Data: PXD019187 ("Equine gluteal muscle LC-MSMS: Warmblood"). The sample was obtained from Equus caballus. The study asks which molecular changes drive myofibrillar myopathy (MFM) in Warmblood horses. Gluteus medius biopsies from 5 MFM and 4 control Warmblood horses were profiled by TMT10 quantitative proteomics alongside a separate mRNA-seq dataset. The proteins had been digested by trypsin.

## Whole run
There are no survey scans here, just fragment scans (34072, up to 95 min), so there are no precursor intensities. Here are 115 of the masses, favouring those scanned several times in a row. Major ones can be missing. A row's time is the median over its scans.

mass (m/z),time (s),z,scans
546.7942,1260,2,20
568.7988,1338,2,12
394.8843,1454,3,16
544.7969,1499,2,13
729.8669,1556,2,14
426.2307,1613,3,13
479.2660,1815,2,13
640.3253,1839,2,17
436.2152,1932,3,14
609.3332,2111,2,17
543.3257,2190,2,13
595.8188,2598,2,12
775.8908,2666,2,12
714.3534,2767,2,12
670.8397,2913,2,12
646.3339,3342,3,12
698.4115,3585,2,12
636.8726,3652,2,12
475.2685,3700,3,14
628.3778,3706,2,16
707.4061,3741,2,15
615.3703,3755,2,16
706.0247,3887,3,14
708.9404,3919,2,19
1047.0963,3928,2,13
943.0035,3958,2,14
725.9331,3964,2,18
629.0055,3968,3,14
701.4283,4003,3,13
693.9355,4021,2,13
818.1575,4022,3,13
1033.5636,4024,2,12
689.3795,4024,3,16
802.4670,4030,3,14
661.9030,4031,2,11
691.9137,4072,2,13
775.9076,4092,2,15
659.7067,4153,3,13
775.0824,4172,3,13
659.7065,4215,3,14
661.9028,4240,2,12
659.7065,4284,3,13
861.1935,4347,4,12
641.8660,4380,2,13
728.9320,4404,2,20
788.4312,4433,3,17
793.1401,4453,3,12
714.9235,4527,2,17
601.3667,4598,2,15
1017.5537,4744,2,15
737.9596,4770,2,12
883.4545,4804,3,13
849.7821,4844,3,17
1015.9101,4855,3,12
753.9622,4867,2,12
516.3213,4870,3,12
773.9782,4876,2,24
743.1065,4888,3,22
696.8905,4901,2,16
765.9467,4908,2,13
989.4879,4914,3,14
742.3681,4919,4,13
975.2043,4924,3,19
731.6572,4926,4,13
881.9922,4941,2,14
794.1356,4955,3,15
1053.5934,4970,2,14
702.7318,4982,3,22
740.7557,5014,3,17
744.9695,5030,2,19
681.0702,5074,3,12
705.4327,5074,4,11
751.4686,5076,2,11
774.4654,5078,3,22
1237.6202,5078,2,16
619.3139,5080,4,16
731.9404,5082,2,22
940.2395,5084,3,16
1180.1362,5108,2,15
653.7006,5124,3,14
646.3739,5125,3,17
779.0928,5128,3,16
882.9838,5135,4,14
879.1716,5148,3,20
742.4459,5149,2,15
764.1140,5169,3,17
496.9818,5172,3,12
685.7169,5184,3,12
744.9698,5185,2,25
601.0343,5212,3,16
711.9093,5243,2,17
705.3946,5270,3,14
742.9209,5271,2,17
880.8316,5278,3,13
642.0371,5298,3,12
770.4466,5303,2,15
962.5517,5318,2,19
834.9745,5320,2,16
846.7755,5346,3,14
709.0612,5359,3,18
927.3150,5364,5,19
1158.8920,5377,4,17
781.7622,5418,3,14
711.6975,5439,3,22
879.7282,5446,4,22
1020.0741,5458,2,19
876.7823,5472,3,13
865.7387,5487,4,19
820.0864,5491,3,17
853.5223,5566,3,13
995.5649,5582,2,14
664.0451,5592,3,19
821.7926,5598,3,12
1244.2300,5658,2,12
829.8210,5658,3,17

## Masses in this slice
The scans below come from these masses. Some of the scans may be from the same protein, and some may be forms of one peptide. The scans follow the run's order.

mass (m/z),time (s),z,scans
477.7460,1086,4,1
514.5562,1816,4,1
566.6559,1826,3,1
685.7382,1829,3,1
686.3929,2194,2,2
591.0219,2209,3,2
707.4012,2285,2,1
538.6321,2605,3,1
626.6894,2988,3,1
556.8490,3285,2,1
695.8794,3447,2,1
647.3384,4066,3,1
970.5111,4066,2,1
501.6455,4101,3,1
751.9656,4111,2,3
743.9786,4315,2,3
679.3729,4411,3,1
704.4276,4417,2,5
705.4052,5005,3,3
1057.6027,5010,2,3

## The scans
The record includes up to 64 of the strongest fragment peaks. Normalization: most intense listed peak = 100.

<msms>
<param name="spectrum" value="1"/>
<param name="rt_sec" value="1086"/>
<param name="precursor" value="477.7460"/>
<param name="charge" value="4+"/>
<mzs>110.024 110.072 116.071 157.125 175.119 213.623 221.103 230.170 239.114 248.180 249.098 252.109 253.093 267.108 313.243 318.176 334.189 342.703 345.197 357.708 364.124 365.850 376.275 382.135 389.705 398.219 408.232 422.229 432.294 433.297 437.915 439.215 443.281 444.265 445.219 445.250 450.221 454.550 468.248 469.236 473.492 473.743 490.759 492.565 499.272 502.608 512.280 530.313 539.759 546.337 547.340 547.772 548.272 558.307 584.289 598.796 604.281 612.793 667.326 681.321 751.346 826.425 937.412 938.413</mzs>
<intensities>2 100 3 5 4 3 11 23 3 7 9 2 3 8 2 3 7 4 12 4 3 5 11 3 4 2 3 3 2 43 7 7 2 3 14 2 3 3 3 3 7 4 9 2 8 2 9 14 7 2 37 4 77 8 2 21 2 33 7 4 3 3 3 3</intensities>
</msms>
Hits:
1. (+229.16)-DVNREHDEHNGK(+229.16): 0.99
Source protein: Protein phosphatase 1 regulatory subunit 3A (PPP1R3A, A0A5F5Q4B8)
Ion assignments: 110.072 = imm. H, 230.170 = intact tag, 239.114 = int EH-CO, 249.098 = int EH-H2O, 252.109 = int HN, 253.093 = int HD, 267.108 = int EH, 334.189 = y4-NH3(2+), 342.703 = y4(2+), 345.197 = b1, 357.708 = b4(2+), 364.124 = int EHD-H2O, 365.850 = b7(3+), 376.275 = y1, 382.135 = int EHD, 398.219 = y5-H2O(2+), 422.229 = b5(2+), 433.297 = y2, 444.265 = b2, 454.550 = b9(3+), 473.492 = precursor-NH3(4+), 473.743 = precursor-NH3(4+) 13C, 490.759 = b6(2+), 492.565 = b10(3+), 530.313 = a3, 539.759 = b7-NH3(2+), 547.340 = y3, 548.272 = b7(2+), 558.307 = b3, 604.281 = b8-NH3(2+), 612.793 = b8(2+), 667.326 = y9-NH3(2+), 681.321 = b9(2+), 826.425 = b5-NH3

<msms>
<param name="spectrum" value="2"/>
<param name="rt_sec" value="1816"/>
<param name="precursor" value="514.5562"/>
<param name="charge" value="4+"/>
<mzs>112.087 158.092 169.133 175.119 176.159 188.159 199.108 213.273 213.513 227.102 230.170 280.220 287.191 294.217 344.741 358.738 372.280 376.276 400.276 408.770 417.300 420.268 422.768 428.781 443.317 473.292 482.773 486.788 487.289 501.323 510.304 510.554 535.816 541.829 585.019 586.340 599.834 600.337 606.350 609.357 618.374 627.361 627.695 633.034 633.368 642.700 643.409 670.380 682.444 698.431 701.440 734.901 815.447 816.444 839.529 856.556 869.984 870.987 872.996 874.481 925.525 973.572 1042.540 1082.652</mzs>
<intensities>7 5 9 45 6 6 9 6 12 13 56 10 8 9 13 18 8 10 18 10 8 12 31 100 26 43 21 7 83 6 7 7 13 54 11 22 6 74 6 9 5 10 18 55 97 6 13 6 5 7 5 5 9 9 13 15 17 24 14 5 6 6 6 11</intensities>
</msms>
Hits:
1. (+229.16)-K(+229.16)EQEPEPVK(+229.16)QR: 0.99
Source protein: Protein phosphatase 1 regulatory subunit 3A (PPP1R3A, A0A5F5Q4B8)
Ion assignments: 112.087 = imm. R-NH3, 158.092 = y1-NH3, 175.119 = y1, 199.108 = int EP-CO, 227.102 = int EP, 230.170 = intact tag, 294.217 = b1(2+), 358.738 = b2(2+), 420.268 = y5-NH3(2+), 422.768 = b3(2+), 428.781 = y5(2+), 487.289 = b4(2+), 510.304 = precursor-NH3(4+), 510.554 = precursor-NH3(4+) 13C, 535.816 = b5(2+), 541.829 = y7(2+), 585.019 = b9(3+), 600.337 = b6(2+), 606.350 = y8(2+), 643.409 = y3-NH3, 670.380 = y9(2+), 682.444 = int PVK(+229.16)Q, 734.901 = y10(2+), 839.529 = y5-NH3, 856.556 = y5, 973.572 = b4, 1082.652 = y7

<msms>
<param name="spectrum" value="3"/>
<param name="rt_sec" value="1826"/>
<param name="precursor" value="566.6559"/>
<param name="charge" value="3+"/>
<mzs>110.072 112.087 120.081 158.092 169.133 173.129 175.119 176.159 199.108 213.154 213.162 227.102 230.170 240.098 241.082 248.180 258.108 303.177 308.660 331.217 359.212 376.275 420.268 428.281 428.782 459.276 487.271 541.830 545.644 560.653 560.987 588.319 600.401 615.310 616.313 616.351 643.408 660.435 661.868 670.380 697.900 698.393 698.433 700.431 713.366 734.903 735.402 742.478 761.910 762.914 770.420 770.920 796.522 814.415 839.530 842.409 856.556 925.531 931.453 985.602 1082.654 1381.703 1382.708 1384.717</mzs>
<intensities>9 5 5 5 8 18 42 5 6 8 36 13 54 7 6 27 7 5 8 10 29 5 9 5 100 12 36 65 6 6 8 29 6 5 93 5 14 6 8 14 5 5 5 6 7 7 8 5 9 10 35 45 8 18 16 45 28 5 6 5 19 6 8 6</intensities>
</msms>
Compared with scan 2, this peptide measures about 357.25 Da lighter. Shared peaks include that scan's y1, y5, y5(2+), y7, y7(2+) and y9(2+). Moved by the same mass: scan 2's b4 to 616.313 (b3 here).
Hits:
1. (+229.16)-EQEPEPVK(+229.16)QR: 0.99
Source protein: Protein phosphatase 1 regulatory subunit 3A (PPP1R3A, A0A5F5Q4B8)
Ion assignments: 112.087 = imm. R-NH3, 158.092 = y1-NH3, 175.119 = y1, 199.108 = int EP-CO, 227.102 = int EP, 230.170 = intact tag, 240.098 = int QE-H2O, 258.108 = int QE, 303.177 = y2, 331.217 = a1, 359.212 = b1, 420.268 = y5-NH3(2+), 428.782 = y5(2+), 459.276 = a2, 487.271 = b2, 541.830 = y7(2+), 560.653 = precursor-H2O(3+), 560.987 = precursor-NH3(3+), 588.319 = a3, 616.313 = b3, 643.408 = y3-NH3, 660.435 = y3, 661.868 = y9-NH3(2+), 670.380 = y9(2+), 698.393 = b8(2+), 713.366 = b4, 742.478 = y4-NH3, 814.415 = a5, 839.530 = y5-NH3, 842.409 = b5, 856.556 = y5, 985.602 = y6, 1082.654 = y7

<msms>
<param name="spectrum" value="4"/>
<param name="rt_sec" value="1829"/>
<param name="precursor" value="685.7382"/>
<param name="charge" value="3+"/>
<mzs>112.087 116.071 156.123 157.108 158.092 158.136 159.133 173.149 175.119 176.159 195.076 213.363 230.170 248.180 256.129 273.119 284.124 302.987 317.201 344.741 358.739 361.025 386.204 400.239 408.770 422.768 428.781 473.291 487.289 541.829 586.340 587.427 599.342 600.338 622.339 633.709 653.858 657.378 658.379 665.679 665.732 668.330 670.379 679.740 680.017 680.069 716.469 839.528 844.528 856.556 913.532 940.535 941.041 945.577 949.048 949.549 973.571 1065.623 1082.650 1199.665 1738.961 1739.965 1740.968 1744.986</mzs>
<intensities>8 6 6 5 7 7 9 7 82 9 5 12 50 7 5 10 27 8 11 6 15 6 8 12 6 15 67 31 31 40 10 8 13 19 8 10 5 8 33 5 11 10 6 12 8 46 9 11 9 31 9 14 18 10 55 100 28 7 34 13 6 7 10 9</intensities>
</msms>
The same neutral mass as scan 2, in a different charge state and at about the same time. Shared peaks include scan 2's b4(2+), b6(2+), y1, y5, y5(2+), y7, y7(2+) and y9(2+).
Hits:
1. (+229.16)-K(+229.16)EQEPEPVK(+229.16)QR: 0.99
Source protein: Protein phosphatase 1 regulatory subunit 3A (PPP1R3A, A0A5F5Q4B8)
Ion assignments: 112.087 = imm. R-NH3, 157.108 = y1-H2O, 158.092 = y1-NH3, 175.119 = y1, 230.170 = intact tag, 358.739 = b2(2+), 422.768 = b3(2+), 428.781 = y5(2+), 487.289 = b4(2+), 541.829 = y7(2+), 587.427 = b1, 600.338 = b6(2+), 670.379 = y9(2+), 679.740 = precursor-H2O(3+), 680.069 = precursor-NH3(3+), 716.469 = b2, 839.528 = y5-NH3, 844.528 = b3, 856.556 = y5, 945.577 = a4, 973.571 = b4, 1065.623 = y7-NH3, 1082.650 = y7, 1199.665 = b6

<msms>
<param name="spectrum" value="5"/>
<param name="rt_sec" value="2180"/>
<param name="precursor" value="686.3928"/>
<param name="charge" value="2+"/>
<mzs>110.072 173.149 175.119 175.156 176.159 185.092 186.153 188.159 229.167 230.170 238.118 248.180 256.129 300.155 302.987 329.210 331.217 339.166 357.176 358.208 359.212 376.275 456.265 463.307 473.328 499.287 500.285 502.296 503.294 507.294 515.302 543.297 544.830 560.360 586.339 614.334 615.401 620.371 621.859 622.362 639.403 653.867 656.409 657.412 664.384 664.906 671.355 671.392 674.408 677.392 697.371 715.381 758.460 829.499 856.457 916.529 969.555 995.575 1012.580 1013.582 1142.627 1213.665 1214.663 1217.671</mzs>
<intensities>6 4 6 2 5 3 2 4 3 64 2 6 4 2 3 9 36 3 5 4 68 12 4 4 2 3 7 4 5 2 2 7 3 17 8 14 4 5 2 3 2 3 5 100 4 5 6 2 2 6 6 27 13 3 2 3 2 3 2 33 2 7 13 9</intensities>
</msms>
Hits:
1. (+229.16)-VQEEPSPK(+229.16): 0.95
Source protein: Cryptochrome-2 (CRY2, A0A9L0TJW1)
Ion assignments: 230.170 = intact tag, 329.210 = y4(2+), 376.275 = y1, 473.328 = y2, 560.360 = y3, 586.339 = b3, 639.403 = y4-H2O, 657.412 = y4, 677.392 = precursor-H2O(2+), 697.371 = b4-H2O, 715.381 = b4

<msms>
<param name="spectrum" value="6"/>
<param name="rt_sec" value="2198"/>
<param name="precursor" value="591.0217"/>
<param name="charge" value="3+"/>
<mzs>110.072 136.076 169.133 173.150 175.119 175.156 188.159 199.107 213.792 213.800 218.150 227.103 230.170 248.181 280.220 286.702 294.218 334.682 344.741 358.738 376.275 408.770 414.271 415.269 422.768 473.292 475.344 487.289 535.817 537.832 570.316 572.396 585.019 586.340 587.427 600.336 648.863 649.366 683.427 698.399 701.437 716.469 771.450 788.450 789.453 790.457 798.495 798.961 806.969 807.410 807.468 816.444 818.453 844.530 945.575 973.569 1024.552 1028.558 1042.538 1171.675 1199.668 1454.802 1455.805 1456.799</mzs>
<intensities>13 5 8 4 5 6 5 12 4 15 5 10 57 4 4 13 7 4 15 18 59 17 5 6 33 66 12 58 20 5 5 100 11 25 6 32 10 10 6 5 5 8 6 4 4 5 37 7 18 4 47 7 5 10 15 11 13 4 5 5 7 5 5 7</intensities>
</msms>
Against scan 4, this peptide measures about 284.15 Da lighter. The peaks in common include scan 4's b2, b2(2+), b3, b3(2+), b4, b4(2+), b6 and b6(2+). Moved by the same mass, divided by the ion's charge: scan 4's y5 to 572.396 (y3 here), y5(2+) to 286.702 (y3(2+) here), y7 to 798.495 (y5 here).
Hits:
1. (+229.16)-K(+229.16)EQEPEPVK(+229.16): 0.99
Source protein: Protein phosphatase 1 regulatory subunit 3A (PPP1R3A, A0A5F5Q4B8)
Ion assignments: 199.107 = int EP-CO, 227.103 = int EP, 230.170 = intact tag, 286.702 = y3(2+), 294.218 = b1(2+), 358.738 = b2(2+), 376.275 = y1, 422.768 = b3(2+), 475.344 = y2, 487.289 = b4(2+), 535.817 = b5(2+), 572.396 = y3, 585.019 = precursor-H2O(3+), 587.427 = b1, 600.336 = b6(2+), 648.863 = b7(2+), 649.366 = b7(2+) 13C, 683.427 = y4-H2O, 698.399 = b8(2+), 701.437 = y4, 716.469 = b2, 798.495 = y5, 844.530 = b3, 945.575 = a4, 973.569 = b4, 1171.675 = a6, 1199.668 = b6

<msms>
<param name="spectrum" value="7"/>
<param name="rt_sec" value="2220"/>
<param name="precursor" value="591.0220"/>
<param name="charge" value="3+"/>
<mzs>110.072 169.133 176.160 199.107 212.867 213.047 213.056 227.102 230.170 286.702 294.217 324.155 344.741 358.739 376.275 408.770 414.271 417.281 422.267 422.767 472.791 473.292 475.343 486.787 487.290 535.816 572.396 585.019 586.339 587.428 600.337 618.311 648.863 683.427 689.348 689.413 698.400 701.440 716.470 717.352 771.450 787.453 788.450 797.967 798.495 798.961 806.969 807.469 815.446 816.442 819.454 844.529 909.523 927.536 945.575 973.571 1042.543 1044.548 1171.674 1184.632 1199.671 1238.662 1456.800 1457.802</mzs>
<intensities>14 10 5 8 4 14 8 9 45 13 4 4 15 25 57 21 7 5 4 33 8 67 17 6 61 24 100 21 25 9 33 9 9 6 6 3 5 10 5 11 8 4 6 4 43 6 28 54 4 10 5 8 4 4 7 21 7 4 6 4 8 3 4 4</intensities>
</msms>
The same precursor as scan 6 and at about the same time. Recurring here: scan 6's b7(2+), b8(2+), y1, y2, y3, y3(2+), y4 and y5.
Hits:
1. (+229.16)-K(+229.16)EQEPEPVK(+229.16): 0.99
Source protein: Protein phosphatase 1 regulatory subunit 3A (PPP1R3A, A0A5F5Q4B8)
Ion assignments: 199.107 = int EP-CO, 227.102 = int EP, 230.170 = intact tag, 286.702 = y3(2+), 294.217 = b1(2+), 324.155 = int PEP, 358.739 = b2(2+), 376.275 = y1, 422.767 = b3(2+), 475.343 = y2, 487.290 = b4(2+), 535.816 = b5(2+), 572.396 = y3, 585.019 = precursor-H2O(3+), 587.428 = b1, 600.337 = b6(2+), 648.863 = b7(2+), 683.427 = y4-H2O, 698.400 = b8(2+), 701.440 = y4, 716.470 = b2, 798.495 = y5, 844.529 = b3, 909.523 = y6-H2O, 927.536 = y6, 945.575 = a4, 973.571 = b4, 1171.674 = a6, 1184.632 = y8, 1199.671 = b6

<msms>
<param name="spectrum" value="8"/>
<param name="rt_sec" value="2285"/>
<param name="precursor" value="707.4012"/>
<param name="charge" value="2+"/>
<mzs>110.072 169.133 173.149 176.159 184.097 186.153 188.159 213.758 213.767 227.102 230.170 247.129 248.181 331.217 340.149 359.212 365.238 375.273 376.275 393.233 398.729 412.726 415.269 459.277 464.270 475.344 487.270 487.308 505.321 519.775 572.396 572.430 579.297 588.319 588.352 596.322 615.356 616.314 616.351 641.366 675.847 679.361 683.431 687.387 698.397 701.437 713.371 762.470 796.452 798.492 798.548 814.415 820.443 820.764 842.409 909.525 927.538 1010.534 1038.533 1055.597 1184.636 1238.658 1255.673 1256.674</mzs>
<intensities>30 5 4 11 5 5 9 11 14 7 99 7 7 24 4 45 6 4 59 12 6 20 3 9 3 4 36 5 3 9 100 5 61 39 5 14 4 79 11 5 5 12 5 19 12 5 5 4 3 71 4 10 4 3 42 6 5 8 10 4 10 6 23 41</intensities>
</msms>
Against scan 3, the neutral mass is about 284.16 Da lighter. Recurring here: scan 3's b1, b2, b3, b4 and b5. Moved by the same mass: scan 3's y3 to 376.275 (y1 here), y5 to 572.396 (y3 here), y6 to 701.437 (y4 here), y7 to 798.492 (y5 here).
Hits:
1. (+229.16)-EQEPEPVK(+229.16): 0.99
Source protein: Protein phosphatase 1 regulatory subunit 3A (PPP1R3A, A0A5F5Q4B8)
Ion assignments: 227.102 = int EP, 230.170 = intact tag, 331.217 = a1, 359.212 = b1, 376.275 = y1, 459.277 = a2, 464.270 = y6(2+), 475.344 = y2, 487.270 = b2, 572.396 = y3, 588.319 = a3, 616.314 = b3, 683.431 = y4-H2O, 698.397 = precursor-H2O(2+), 701.437 = y4, 713.371 = b4, 798.492 = y5, 814.415 = a5, 842.409 = b5, 909.525 = y6-H2O, 927.538 = y6, 1010.534 = a7, 1038.533 = b7, 1055.597 = y7

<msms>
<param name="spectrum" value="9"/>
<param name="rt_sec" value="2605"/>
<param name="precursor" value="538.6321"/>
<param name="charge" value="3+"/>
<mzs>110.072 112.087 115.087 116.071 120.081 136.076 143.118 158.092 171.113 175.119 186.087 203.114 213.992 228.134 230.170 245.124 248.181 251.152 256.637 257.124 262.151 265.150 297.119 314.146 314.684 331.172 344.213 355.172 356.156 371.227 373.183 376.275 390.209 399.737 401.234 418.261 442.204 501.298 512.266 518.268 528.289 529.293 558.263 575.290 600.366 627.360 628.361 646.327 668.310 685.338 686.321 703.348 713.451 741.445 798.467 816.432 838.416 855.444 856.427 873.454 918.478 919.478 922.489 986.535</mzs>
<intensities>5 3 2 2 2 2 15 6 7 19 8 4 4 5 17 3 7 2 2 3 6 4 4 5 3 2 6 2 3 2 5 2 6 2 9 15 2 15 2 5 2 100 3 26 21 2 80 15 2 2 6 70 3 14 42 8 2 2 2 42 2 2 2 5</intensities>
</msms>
Hits:
1. (+229.16)-NGQVIGIGAGQQSR: 0.99
Source protein: Bifunctional purine biosynthesis protein ATIC (ATIC, F7C555)
Ion assignments: 112.087 = imm. R-NH3, 143.118 = int IG-CO, 158.092 = y1-NH3, 171.113 = int IG, 175.119 = y1, 186.087 = int GQ, 228.134 = int QV, 230.170 = intact tag, 245.124 = y2-NH3, 257.124 = int QQ, 262.151 = y2, 314.146 = int GQQ, 344.213 = b1, 373.183 = y3-NH3, 390.209 = y3, 401.234 = b2, 501.298 = a3, 512.266 = b3-NH3, 518.268 = y4, 529.293 = b3, 558.263 = y5-NH3, 575.290 = y5, 600.366 = a4, 628.361 = b4, 646.327 = y6, 685.338 = y7-H2O, 686.321 = y7-NH3, 703.348 = y7, 713.451 = a5, 741.445 = b5, 798.467 = b6, 816.432 = y8, 855.444 = y9-H2O, 856.427 = y9-NH3, 873.454 = y9, 986.535 = y10

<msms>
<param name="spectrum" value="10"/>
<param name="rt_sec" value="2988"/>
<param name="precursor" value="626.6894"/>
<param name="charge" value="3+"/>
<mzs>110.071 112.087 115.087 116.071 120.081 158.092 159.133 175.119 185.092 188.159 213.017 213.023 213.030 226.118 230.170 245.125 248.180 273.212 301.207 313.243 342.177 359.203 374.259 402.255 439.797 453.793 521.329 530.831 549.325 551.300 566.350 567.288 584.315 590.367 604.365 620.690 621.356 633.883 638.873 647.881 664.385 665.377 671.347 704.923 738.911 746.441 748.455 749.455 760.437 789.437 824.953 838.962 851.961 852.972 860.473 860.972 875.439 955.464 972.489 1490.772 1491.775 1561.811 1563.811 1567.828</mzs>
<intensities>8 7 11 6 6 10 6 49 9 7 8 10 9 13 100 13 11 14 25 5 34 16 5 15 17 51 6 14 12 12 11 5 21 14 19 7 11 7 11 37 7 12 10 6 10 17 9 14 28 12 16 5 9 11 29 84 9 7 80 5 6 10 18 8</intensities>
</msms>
Hits:
1. (+229.16)-ATFK(+229.16)PGFSPQPSR: 0.99
Source protein: Protein phosphatase 1 regulatory subunit 3A (PPP1R3A, A0A5F5Q4B8)
Ion assignments: 112.087 = imm. R-NH3, 120.081 = imm. F, 158.092 = y1-NH3, 175.119 = y1, 185.092 = int SP, 226.118 = int PQ, 230.170 = intact tag, 245.125 = y2-NH3, 273.212 = a1, 301.207 = b1, 342.177 = y3-NH3, 359.203 = y3, 374.259 = a2, 402.255 = b2, 453.793 = b4(2+), 521.329 = a3, 530.831 = b6(2+), 549.325 = b3, 567.288 = y5-NH3, 584.315 = y5, 604.365 = b7(2+), 620.690 = precursor-H2O(3+), 638.873 = b8-H2O(2+), 647.881 = b8(2+), 665.377 = y10(2+), 671.347 = y6, 738.911 = y11(2+), 760.437 = b10(2+), 789.437 = y12(2+), 875.439 = y8, 955.464 = y9-NH3, 972.489 = y9

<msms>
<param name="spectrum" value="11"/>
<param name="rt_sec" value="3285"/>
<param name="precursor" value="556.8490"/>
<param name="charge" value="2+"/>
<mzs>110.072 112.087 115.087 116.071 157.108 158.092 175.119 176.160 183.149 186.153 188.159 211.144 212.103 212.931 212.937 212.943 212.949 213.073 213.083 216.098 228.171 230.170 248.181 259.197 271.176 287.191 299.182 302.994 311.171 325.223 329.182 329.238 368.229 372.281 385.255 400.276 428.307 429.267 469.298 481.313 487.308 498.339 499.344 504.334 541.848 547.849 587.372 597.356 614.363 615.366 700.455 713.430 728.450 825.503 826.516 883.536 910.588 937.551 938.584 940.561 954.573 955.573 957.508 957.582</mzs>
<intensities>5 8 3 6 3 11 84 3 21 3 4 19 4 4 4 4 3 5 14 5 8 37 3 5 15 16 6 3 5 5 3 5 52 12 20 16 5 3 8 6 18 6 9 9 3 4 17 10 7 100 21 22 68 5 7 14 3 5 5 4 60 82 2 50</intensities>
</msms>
Hits:
1. (+229.16)-GISQLPLR: 0.99
Source protein: Bifunctional purine biosynthesis protein ATIC (ATIC, F7C555)
Ion assignments: 112.087 = imm. R-NH3, 157.108 = y1-H2O, 158.092 = y1-NH3, 175.119 = y1, 183.149 = int LP-CO, 211.144 = int LP, 216.098 = int SQ, 230.170 = intact tag, 259.197 = a1, 271.176 = y2-NH3, 287.191 = b1, 311.171 = int ISQ-H2O, 329.182 = int ISQ, 368.229 = y3-NH3, 372.281 = a2, 385.255 = y3, 400.276 = b2, 469.298 = b3-H2O, 481.313 = y4-NH3, 487.308 = b3, 498.339 = y4, 547.849 = precursor-H2O(2+), 587.372 = a4, 597.356 = b4-H2O, 615.366 = b4, 700.455 = a5, 713.430 = y6, 728.450 = b5, 825.503 = b6, 826.516 = y7, 910.588 = a7, 938.584 = b7

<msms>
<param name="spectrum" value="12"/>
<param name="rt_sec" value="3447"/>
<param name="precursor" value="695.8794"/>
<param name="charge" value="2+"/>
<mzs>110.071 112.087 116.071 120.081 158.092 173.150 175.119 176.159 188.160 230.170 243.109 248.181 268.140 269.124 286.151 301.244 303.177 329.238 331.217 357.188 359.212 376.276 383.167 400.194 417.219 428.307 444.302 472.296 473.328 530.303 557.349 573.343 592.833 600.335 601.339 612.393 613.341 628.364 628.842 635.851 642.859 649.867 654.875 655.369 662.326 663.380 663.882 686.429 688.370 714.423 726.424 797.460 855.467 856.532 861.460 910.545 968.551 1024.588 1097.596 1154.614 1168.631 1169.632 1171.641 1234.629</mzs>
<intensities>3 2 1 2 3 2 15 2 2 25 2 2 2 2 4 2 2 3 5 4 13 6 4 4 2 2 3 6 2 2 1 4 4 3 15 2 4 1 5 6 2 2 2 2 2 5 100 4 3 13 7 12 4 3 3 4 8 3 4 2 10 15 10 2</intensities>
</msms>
Hits:
1. (+229.16)-ELELM(+15.99)INQR: 0.99
Source protein: Protein phosphatase 1 regulatory subunit 3A (PPP1R3A, A0A5F5Q4B8)
Ion assignments: 112.087 = imm. R-NH3, 158.092 = y1-NH3, 175.119 = y1, 230.170 = intact tag, 286.151 = y2-NH3, 303.177 = y2, 331.217 = a1, 359.212 = b1, 400.194 = y3-NH3, 417.219 = y3, 444.302 = a2, 472.296 = b2, 530.303 = y4, 573.343 = a3, 601.339 = b3, 613.341 = y5-CH4SO, 663.882 = precursor-CH4SO(2+), 686.429 = a4, 714.423 = b4, 726.424 = y6-CH4SO, 797.460 = b5-CH4SO, 855.467 = y7-CH4SO, 861.460 = b5, 910.545 = b6-CH4SO, 968.551 = y8-CH4SO, 1024.588 = b7-CH4SO

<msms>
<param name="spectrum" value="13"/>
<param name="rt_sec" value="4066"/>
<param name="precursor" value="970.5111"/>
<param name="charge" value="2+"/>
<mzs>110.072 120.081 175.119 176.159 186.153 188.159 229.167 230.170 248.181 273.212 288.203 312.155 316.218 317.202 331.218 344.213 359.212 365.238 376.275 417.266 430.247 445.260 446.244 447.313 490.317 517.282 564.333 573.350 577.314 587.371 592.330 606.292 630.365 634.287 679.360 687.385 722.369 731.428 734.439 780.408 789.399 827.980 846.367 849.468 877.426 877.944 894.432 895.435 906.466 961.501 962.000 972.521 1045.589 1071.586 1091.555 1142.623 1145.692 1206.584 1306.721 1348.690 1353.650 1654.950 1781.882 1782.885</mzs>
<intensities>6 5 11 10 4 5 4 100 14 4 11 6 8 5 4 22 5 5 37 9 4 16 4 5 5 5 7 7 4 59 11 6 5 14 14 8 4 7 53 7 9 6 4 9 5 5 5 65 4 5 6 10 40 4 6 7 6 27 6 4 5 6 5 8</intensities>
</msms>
Hits:
1. (+229.16)-NTFSTDPVDFPNK(+229.16): 0.99
Source protein: Protein phosphatase 1 regulatory subunit 3A (PPP1R3A, A0A5F5Q4B8)
Ion assignments: 120.081 = imm. F, 230.170 = intact tag, 312.155 = int DPV, 316.218 = a1, 344.213 = b1, 376.275 = y1, 417.266 = a2, 445.260 = b2, 490.317 = y2, 564.333 = a3, 587.371 = y3, 592.330 = b3, 679.360 = b4, 734.439 = y4, 780.408 = b5, 849.468 = y5, 877.426 = b6-H2O, 895.435 = b6, 961.501 = precursor-H2O(2+), 962.000 = precursor-NH3(2+), 1045.589 = y7, 1091.555 = b8, 1206.584 = b9, 1348.690 = y10, 1353.650 = b10

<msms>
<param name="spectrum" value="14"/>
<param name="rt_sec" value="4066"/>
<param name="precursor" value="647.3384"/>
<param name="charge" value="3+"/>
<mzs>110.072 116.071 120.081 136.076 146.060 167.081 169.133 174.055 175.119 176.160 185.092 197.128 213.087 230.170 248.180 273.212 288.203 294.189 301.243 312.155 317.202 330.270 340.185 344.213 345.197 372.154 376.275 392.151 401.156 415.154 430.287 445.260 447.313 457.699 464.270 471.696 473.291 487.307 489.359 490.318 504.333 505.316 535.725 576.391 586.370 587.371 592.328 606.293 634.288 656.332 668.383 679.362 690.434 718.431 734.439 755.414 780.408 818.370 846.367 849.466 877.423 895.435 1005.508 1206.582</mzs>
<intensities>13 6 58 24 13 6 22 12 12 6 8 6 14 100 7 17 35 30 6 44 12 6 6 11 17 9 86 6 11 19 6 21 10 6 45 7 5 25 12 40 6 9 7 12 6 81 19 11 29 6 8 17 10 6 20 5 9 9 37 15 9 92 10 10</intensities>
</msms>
The same neutral mass as scan 13, at another charge and at about the same time. Recurring here: scan 13's b5, b6, b9, y1, y2, y3, y4 and y5.
Hits:
1. (+229.16)-NTFSTDPVDFPNK(+229.16): 0.99
Source protein: Protein phosphatase 1 regulatory subunit 3A (PPP1R3A, A0A5F5Q4B8)
Ion assignments: 120.081 = imm. F, 169.133 = int PV-CO, 185.092 = int DP-CO, 197.128 = int PV, 213.087 = int DP, 230.170 = intact tag, 294.189 = y3(2+), 312.155 = int DPV, 344.213 = b1, 376.275 = y1, 445.260 = b2, 473.291 = y2-NH3, 490.318 = y2, 587.371 = y3, 592.328 = b3, 679.362 = b4, 734.439 = y4, 780.408 = b5, 849.466 = y5, 877.423 = b6-H2O, 895.435 = b6, 1206.582 = b9

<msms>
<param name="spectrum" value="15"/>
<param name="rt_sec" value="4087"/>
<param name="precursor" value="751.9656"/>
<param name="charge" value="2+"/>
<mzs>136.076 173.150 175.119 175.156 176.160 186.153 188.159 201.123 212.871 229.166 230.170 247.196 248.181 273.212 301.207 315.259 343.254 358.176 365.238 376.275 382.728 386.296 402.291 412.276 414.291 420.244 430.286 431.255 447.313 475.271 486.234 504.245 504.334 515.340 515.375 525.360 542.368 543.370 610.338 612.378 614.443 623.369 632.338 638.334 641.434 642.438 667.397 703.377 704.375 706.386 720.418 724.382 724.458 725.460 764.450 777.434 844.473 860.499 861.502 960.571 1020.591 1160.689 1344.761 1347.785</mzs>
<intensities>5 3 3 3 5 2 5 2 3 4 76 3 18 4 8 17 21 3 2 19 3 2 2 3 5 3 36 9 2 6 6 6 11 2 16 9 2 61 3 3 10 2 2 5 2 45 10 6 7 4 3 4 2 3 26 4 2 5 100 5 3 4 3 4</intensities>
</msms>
Hits:
1. (+229.16)-ISLVPPYQK(+229.16): 0.99
Source protein: Protein phosphatase 1 regulatory subunit 3A (PPP1R3A, A0A5F5Q4B8)
Ion assignments: 136.076 = imm. Y, 201.123 = int SL, 230.170 = intact tag, 315.259 = a1, 343.254 = b1, 358.176 = int PPY, 376.275 = y1, 382.728 = y4(2+), 402.291 = a2, 412.276 = b2-H2O, 430.286 = b2, 431.255 = y5(2+), 486.234 = int PPYQ, 504.334 = y2, 515.375 = a3, 525.360 = b3-H2O, 543.370 = b3, 614.443 = a4, 642.438 = b4, 667.397 = y3, 764.450 = y4, 844.473 = y5-NH3, 861.502 = y5, 960.571 = y6, 1160.689 = y8

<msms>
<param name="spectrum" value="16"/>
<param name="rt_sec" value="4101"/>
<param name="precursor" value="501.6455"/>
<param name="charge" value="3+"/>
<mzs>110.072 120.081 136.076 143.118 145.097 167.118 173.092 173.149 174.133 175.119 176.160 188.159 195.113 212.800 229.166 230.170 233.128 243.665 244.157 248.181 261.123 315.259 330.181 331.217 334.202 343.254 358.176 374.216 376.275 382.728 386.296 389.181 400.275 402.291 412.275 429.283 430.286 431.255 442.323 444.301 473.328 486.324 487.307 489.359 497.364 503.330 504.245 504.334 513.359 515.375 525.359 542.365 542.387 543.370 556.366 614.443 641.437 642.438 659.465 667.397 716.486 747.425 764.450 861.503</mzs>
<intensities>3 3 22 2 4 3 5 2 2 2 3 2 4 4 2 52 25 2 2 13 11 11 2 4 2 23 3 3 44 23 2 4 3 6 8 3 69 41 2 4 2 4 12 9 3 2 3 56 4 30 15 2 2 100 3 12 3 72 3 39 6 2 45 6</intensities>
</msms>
The same neutral mass as scan 15, in a different charge state and at about the same time. Shared peaks include that scan's b4, y1, y2, y3, y4, y4(2+), y5 and y5(2+).
Hits:
1. (+229.16)-ISLVPPYQK(+229.16): 0.99
Source protein: Protein phosphatase 1 regulatory subunit 3A (PPP1R3A, A0A5F5Q4B8)
Ion assignments: 136.076 = imm. Y, 167.118 = int PP-CO, 195.113 = int PP, 230.170 = intact tag, 233.128 = int PY-CO, 244.157 = y2-NH3(2+), 261.123 = int PY, 315.259 = a1, 334.202 = y3(2+), 343.254 = b1, 358.176 = int PPY, 374.216 = y4-NH3(2+), 376.275 = y1, 382.728 = y4(2+), 389.181 = int PYQ, 402.291 = a2, 412.275 = b2-H2O, 430.286 = b2, 431.255 = y5(2+), 486.324 = y2-H2O, 487.307 = y2-NH3, 504.334 = y2, 515.375 = a3, 525.359 = b3-H2O, 543.370 = b3, 614.443 = a4, 642.438 = b4, 667.397 = y3, 747.425 = y4-NH3, 764.450 = y4, 861.503 = y5

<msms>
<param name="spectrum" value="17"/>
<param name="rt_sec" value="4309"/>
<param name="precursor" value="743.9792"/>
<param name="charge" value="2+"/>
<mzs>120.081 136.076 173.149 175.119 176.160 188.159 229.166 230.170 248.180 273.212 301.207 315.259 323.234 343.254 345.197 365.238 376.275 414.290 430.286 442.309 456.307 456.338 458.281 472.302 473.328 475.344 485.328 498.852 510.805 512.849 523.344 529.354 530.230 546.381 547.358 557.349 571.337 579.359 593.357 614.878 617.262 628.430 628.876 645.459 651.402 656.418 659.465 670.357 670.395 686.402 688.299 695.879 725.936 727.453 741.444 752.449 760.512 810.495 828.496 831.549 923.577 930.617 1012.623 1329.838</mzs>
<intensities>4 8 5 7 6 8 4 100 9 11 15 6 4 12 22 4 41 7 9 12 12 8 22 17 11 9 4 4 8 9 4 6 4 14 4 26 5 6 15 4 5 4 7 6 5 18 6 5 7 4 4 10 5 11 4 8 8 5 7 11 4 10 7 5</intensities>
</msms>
Hits:
1. (+229.16)-DLVVATIAVK(+229.16): 0.99
Source protein: Bifunctional purine biosynthesis protein ATIC (ATIC, F7C555)
Ion assignments: 230.170 = intact tag, 345.197 = b1, 376.275 = y1, 430.286 = a2, 458.281 = b2, 475.344 = y2, 529.354 = a3, 546.381 = y3, 557.349 = b3, 656.418 = b4, 659.465 = y4, 727.453 = b5, 760.512 = y5, 810.495 = b6-H2O, 828.496 = b6, 831.549 = y6, 923.577 = b7-H2O, 930.617 = y7, 1012.623 = b8

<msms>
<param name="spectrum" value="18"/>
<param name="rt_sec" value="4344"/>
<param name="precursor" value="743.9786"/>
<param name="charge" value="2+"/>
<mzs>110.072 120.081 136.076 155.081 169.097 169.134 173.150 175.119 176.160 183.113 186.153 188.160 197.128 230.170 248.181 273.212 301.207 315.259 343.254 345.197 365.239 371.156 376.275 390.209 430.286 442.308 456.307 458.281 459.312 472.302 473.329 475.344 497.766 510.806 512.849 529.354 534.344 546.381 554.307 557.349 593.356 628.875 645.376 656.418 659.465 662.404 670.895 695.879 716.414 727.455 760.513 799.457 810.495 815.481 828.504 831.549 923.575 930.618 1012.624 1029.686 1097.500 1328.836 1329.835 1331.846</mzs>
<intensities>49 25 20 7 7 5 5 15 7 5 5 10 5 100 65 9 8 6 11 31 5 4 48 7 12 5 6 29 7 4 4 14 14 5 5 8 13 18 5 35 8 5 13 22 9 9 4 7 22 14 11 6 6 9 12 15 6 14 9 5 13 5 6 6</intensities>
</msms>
The same precursor as scan 17. Recurring here: scan 17's b8, y1, y2, y3, y4, y5, y6 and y7.
Hits:
1. (+229.16)-DLVVATIAVK(+229.16): 0.99
Source protein: Bifunctional purine biosynthesis protein ATIC (ATIC, F7C555)
Ion assignments: 230.170 = intact tag, 345.197 = b1, 376.275 = y1, 430.286 = a2, 458.281 = b2, 475.344 = y2, 529.354 = a3, 546.381 = y3, 557.349 = b3, 656.418 = b4, 659.465 = y4, 727.455 = b5, 760.513 = y5, 810.495 = b6-H2O, 828.504 = b6, 831.549 = y6, 923.575 = b7-H2O, 930.618 = y7, 1012.624 = b8, 1029.686 = y8

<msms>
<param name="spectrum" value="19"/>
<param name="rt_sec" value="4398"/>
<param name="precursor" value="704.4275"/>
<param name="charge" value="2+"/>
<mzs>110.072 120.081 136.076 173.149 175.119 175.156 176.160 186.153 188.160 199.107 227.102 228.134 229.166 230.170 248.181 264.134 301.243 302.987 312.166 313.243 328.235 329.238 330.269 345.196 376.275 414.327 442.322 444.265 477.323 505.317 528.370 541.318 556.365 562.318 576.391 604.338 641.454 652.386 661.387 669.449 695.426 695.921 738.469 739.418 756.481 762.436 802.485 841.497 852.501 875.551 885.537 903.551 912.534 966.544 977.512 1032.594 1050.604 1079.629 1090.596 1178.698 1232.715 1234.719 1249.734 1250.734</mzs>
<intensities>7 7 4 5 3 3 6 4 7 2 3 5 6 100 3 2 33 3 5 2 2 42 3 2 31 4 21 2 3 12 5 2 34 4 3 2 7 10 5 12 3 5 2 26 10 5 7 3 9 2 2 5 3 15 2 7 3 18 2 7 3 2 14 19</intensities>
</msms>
Hits:
1. (+229.16)-VLNISFEK(+229.16): 0.99
Source protein: Protein phosphatase 1 regulatory subunit 3A (PPP1R3A, A0A5F5Q4B8)
Ion assignments: 120.081 = imm. F, 228.134 = int LN, 230.170 = intact tag, 301.243 = a1, 329.238 = b1, 376.275 = y1, 414.327 = a2, 442.322 = b2, 505.317 = y2, 528.370 = a3, 556.365 = b3, 641.454 = a4, 652.386 = y3, 669.449 = b4, 695.426 = precursor-H2O(2+), 695.921 = precursor-NH3(2+), 738.469 = b5-H2O, 739.418 = y4, 756.481 = b5, 852.501 = y5, 875.551 = a6, 885.537 = b6-H2O, 903.551 = b6, 966.544 = y6, 1032.594 = b7, 1079.629 = y7
Apparently also in the isolation window: (+229.16)-NAFVTPGPPSIPEVTK(+229.16) [z=3] - 477.323 = y2, 562.318 = b3, 576.391 = y3, 661.387 = b4, 762.436 = b5, 802.485 = y5

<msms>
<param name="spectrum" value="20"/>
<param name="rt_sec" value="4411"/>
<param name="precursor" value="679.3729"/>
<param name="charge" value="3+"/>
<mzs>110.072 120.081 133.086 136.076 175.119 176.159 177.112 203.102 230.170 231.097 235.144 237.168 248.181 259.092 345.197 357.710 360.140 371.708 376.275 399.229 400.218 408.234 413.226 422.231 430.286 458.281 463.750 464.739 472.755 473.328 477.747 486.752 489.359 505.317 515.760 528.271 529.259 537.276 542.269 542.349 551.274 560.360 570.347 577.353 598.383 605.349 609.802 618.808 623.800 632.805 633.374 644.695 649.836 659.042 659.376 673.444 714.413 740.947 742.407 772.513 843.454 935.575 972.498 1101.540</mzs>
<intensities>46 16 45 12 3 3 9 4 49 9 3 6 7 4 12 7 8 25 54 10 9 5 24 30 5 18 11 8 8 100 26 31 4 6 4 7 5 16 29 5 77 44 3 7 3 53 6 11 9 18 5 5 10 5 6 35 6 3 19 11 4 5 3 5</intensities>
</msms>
Hits:
1. (+229.16)-DIFHTEEYVLSPK(+229.16): 0.99
Source protein: Protein phosphatase 1 regulatory subunit 3A (PPP1R3A, A0A5F5Q4B8)
Ion assignments: 110.072 = imm. H, 120.081 = imm. F, 136.076 = imm. Y, 203.102 = int TE-CO, 230.170 = intact tag, 231.097 = int TE, 237.168 = y2(2+), 259.092 = int EE, 345.197 = b1, 360.140 = int TEE, 371.708 = b4(2+), 376.275 = y1, 413.226 = b5-H2O(2+), 422.231 = b5(2+), 430.286 = a2, 458.281 = b2, 473.328 = y2, 477.747 = b6-H2O(2+), 486.752 = b6(2+), 542.269 = b7-H2O(2+), 542.349 = y3-H2O, 551.274 = b7(2+), 560.360 = y3, 577.353 = a3, 605.349 = b3, 623.800 = b8-H2O(2+), 632.805 = b8(2+), 673.444 = y4, 714.413 = a4, 742.407 = b4, 772.513 = y5, 843.454 = b5, 935.575 = y6, 972.498 = b6, 1101.540 = b7

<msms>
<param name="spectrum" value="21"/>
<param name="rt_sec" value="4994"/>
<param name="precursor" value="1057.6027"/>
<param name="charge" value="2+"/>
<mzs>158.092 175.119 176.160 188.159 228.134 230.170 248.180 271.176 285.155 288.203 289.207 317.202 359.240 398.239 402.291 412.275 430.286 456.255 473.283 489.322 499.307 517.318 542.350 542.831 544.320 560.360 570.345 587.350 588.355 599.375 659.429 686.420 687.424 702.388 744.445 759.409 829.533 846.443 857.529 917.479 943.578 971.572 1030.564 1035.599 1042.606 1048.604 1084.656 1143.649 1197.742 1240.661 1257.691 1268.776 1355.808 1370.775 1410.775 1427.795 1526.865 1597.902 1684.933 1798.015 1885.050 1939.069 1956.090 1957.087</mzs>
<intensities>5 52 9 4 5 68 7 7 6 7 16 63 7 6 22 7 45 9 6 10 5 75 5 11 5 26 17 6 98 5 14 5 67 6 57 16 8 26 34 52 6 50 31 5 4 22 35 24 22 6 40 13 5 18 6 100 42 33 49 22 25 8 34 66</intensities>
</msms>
Hits:
1. (+229.16)-SLSAVGLNLIASGGTANALR: 0.99
Source protein: Bifunctional purine biosynthesis protein ATIC (ATIC, F7C555)
Ion assignments: 158.092 = y1-NH3, 175.119 = y1, 228.134 = int LN, 230.170 = intact tag, 271.176 = y2-NH3, 285.155 = int GLN, 288.203 = y2, 289.207 = a1, 317.202 = b1, 359.240 = y3, 398.239 = int GLNL, 402.291 = a2, 412.275 = b2-H2O, 430.286 = b2, 456.255 = y4-NH3, 473.283 = y4, 489.322 = a3, 499.307 = b3-H2O, 517.318 = b3, 544.320 = y5, 560.360 = a4, 570.345 = b4-H2O, 588.355 = b4, 659.429 = a5, 687.424 = b5, 702.388 = y7, 744.445 = b6, 759.409 = y8, 829.533 = a7, 846.443 = y9, 857.529 = b7, 917.479 = y10, 943.578 = a8, 971.572 = b8, 1030.564 = y11, 1048.604 = precursor-H2O(2+), 1084.656 = b9, 1143.649 = y12, 1197.742 = b10, 1240.661 = y13-NH3, 1257.691 = y13, 1268.776 = b11, 1355.808 = b12, 1370.775 = y14, 1410.775 = y15-NH3, 1427.795 = y15, 1526.865 = y16, 1597.902 = y17, 1684.933 = y18, 1798.015 = y19

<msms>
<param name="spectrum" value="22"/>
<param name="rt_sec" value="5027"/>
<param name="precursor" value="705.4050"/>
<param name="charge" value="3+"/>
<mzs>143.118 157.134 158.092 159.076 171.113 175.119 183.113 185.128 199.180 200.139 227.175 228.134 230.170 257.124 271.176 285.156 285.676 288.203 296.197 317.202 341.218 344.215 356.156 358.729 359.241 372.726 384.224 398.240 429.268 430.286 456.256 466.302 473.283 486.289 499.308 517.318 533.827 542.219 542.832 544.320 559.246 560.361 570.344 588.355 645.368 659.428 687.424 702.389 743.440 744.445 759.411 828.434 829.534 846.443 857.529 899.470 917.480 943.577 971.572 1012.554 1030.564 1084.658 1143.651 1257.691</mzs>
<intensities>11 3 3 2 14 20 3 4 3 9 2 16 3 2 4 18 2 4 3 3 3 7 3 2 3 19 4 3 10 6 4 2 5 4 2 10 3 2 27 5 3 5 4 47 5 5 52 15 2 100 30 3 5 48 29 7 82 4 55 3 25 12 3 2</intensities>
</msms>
Same neutral mass as scan 21, at another charge. Shared peaks include that scan's y5, y7, y8, y9, y10, y11, y12 and y13.
Hits:
1. (+229.16)-SLSAVGLNLIASGGTANALR: 0.99
Source protein: Bifunctional purine biosynthesis protein ATIC (ATIC, F7C555)
Ion assignments: 143.118 = int AV-CO, 157.134 = int IA-CO, 158.092 = y1-NH3, 159.076 = int SA, 171.113 = int AV, 175.119 = y1, 185.128 = int IA, 199.180 = int LI-CO, 200.139 = int LN-CO, 227.175 = int LI, 228.134 = int LN, 230.170 = intact tag, 257.124 = int ANA, 271.176 = y2-NH3, 285.156 = int GLN, 288.203 = y2, 317.202 = b1, 341.218 = int LNL, 359.241 = y3, 384.224 = int VGLN, 398.240 = int GLNL, 430.286 = b2, 456.256 = y4-NH3, 473.283 = y4, 499.308 = b3-H2O, 517.318 = b3, 544.320 = y5, 560.361 = a4, 570.344 = b4-H2O, 588.355 = b4, 645.368 = y6, 659.428 = a5, 687.424 = b5, 702.389 = y7, 744.445 = b6, 759.411 = y8, 828.434 = y9-H2O, 829.534 = a7, 846.443 = y9, 857.529 = b7, 899.470 = y10-H2O, 917.480 = y10, 943.577 = a8, 971.572 = b8, 1012.554 = y11-H2O, 1030.564 = y11, 1084.658 = b9, 1143.651 = y12, 1257.691 = y13

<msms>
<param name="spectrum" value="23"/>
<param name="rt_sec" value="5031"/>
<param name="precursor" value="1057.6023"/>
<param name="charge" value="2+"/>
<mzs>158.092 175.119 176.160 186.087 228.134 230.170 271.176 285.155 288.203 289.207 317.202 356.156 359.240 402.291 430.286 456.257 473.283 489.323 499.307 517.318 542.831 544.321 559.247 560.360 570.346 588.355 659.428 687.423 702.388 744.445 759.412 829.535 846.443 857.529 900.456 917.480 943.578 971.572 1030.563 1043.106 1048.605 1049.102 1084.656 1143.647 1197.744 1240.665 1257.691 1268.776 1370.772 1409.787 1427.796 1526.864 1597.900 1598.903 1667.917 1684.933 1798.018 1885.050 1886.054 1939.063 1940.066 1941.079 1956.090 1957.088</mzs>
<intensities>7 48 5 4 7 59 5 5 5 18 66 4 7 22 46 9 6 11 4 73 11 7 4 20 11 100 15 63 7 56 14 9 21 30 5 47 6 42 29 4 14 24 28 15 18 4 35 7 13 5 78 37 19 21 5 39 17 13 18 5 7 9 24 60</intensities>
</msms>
The same precursor as scan 21. The peaks in common include scan 21's y12, y13, y14, y15, y16, y17, y18 and y19.
Hits:
1. (+229.16)-SLSAVGLNLIASGGTANALR: 0.99
Source protein: Bifunctional purine biosynthesis protein ATIC (ATIC, F7C555)
Ion assignments: 158.092 = y1-NH3, 175.119 = y1, 186.087 = int AN, 228.134 = int LN, 230.170 = intact tag, 271.176 = y2-NH3, 285.155 = int GLN, 288.203 = y2, 289.207 = a1, 317.202 = b1, 359.240 = y3, 402.291 = a2, 430.286 = b2, 456.257 = y4-NH3, 473.283 = y4, 489.323 = a3, 499.307 = b3-H2O, 517.318 = b3, 544.321 = y5, 560.360 = a4, 570.346 = b4-H2O, 588.355 = b4, 659.428 = a5, 687.423 = b5, 702.388 = y7, 744.445 = b6, 759.412 = y8, 829.535 = a7, 846.443 = y9, 857.529 = b7, 900.456 = y10-NH3, 917.480 = y10, 943.578 = a8, 971.572 = b8, 1030.563 = y11, 1048.605 = precursor-H2O(2+), 1049.102 = precursor-NH3(2+), 1084.656 = b9, 1143.647 = y12, 1197.744 = b10, 1240.665 = y13-NH3, 1257.691 = y13, 1268.776 = b11, 1370.772 = y14, 1409.787 = y15-H2O, 1427.796 = y15, 1526.864 = y16, 1597.900 = y17, 1598.903 = y17 13C, 1667.917 = y18-NH3, 1684.933 = y18, 1798.018 = y19

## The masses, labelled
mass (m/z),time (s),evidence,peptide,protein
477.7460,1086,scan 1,(+229.16)-DVNREHDEHNGK(+229.16),PPP1R3A
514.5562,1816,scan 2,(+229.16)-K(+229.16)EQEPEPVK(+229.16)QR,PPP1R3A
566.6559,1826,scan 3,(+229.16)-EQEPEPVK(+229.16)QR,PPP1R3A
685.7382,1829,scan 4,(+229.16)-K(+229.16)EQEPEPVK(+229.16)QR,PPP1R3A
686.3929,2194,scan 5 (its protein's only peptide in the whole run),(+229.16)-VQEEPSPK(+229.16),CRY2 (rests on one peptide)
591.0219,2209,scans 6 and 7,(+229.16)-K(+229.16)EQEPEPVK(+229.16),PPP1R3A
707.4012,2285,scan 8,(+229.16)-EQEPEPVK(+229.16),PPP1R3A
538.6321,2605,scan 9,(+229.16)-NGQVIGIGAGQQSR,ATIC
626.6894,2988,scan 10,(+229.16)-ATFK(+229.16)PGFSPQPSR,PPP1R3A
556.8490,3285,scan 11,(+229.16)-GISQLPLR,ATIC
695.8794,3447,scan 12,(+229.16)-ELELM(+15.99)INQR,PPP1R3A
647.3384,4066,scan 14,(+229.16)-NTFSTDPVDFPNK(+229.16),PPP1R3A
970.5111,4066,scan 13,(+229.16)-NTFSTDPVDFPNK(+229.16),PPP1R3A
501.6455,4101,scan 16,(+229.16)-ISLVPPYQK(+229.16),PPP1R3A
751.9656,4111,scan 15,(+229.16)-ISLVPPYQK(+229.16),PPP1R3A
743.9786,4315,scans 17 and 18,(+229.16)-DLVVATIAVK(+229.16),ATIC
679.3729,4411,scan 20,(+229.16)-DIFHTEEYVLSPK(+229.16),PPP1R3A
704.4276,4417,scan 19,(+229.16)-VLNISFEK(+229.16),PPP1R3A
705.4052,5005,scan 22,(+229.16)-SLSAVGLNLIASGGTANALR,ATIC
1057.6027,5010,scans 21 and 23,(+229.16)-SLSAVGLNLIASGGTANALR,ATIC

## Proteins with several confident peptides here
- Scans 1, 2, 3, 4, 6, 7, 8, 10, 12, 13, 14, 15, 16, 19 and 20: 11 peptides of Protein phosphatase 1 regulatory subunit 3A (PPP1R3A, A0A5F5Q4B8). These scans cover residues 33-45, 99-111, 150-157, 194-202, 236-246, 341-361 and 373-385 of its 1152 residues.
- Scans 9, 11, 17, 18, 21, 22 and 23: 4 peptides of Bifunctional purine biosynthesis protein ATIC (ATIC, F7C555). These scans cover residues 23-42, 200-207, 417-426 and 438-451 of its 618 residues.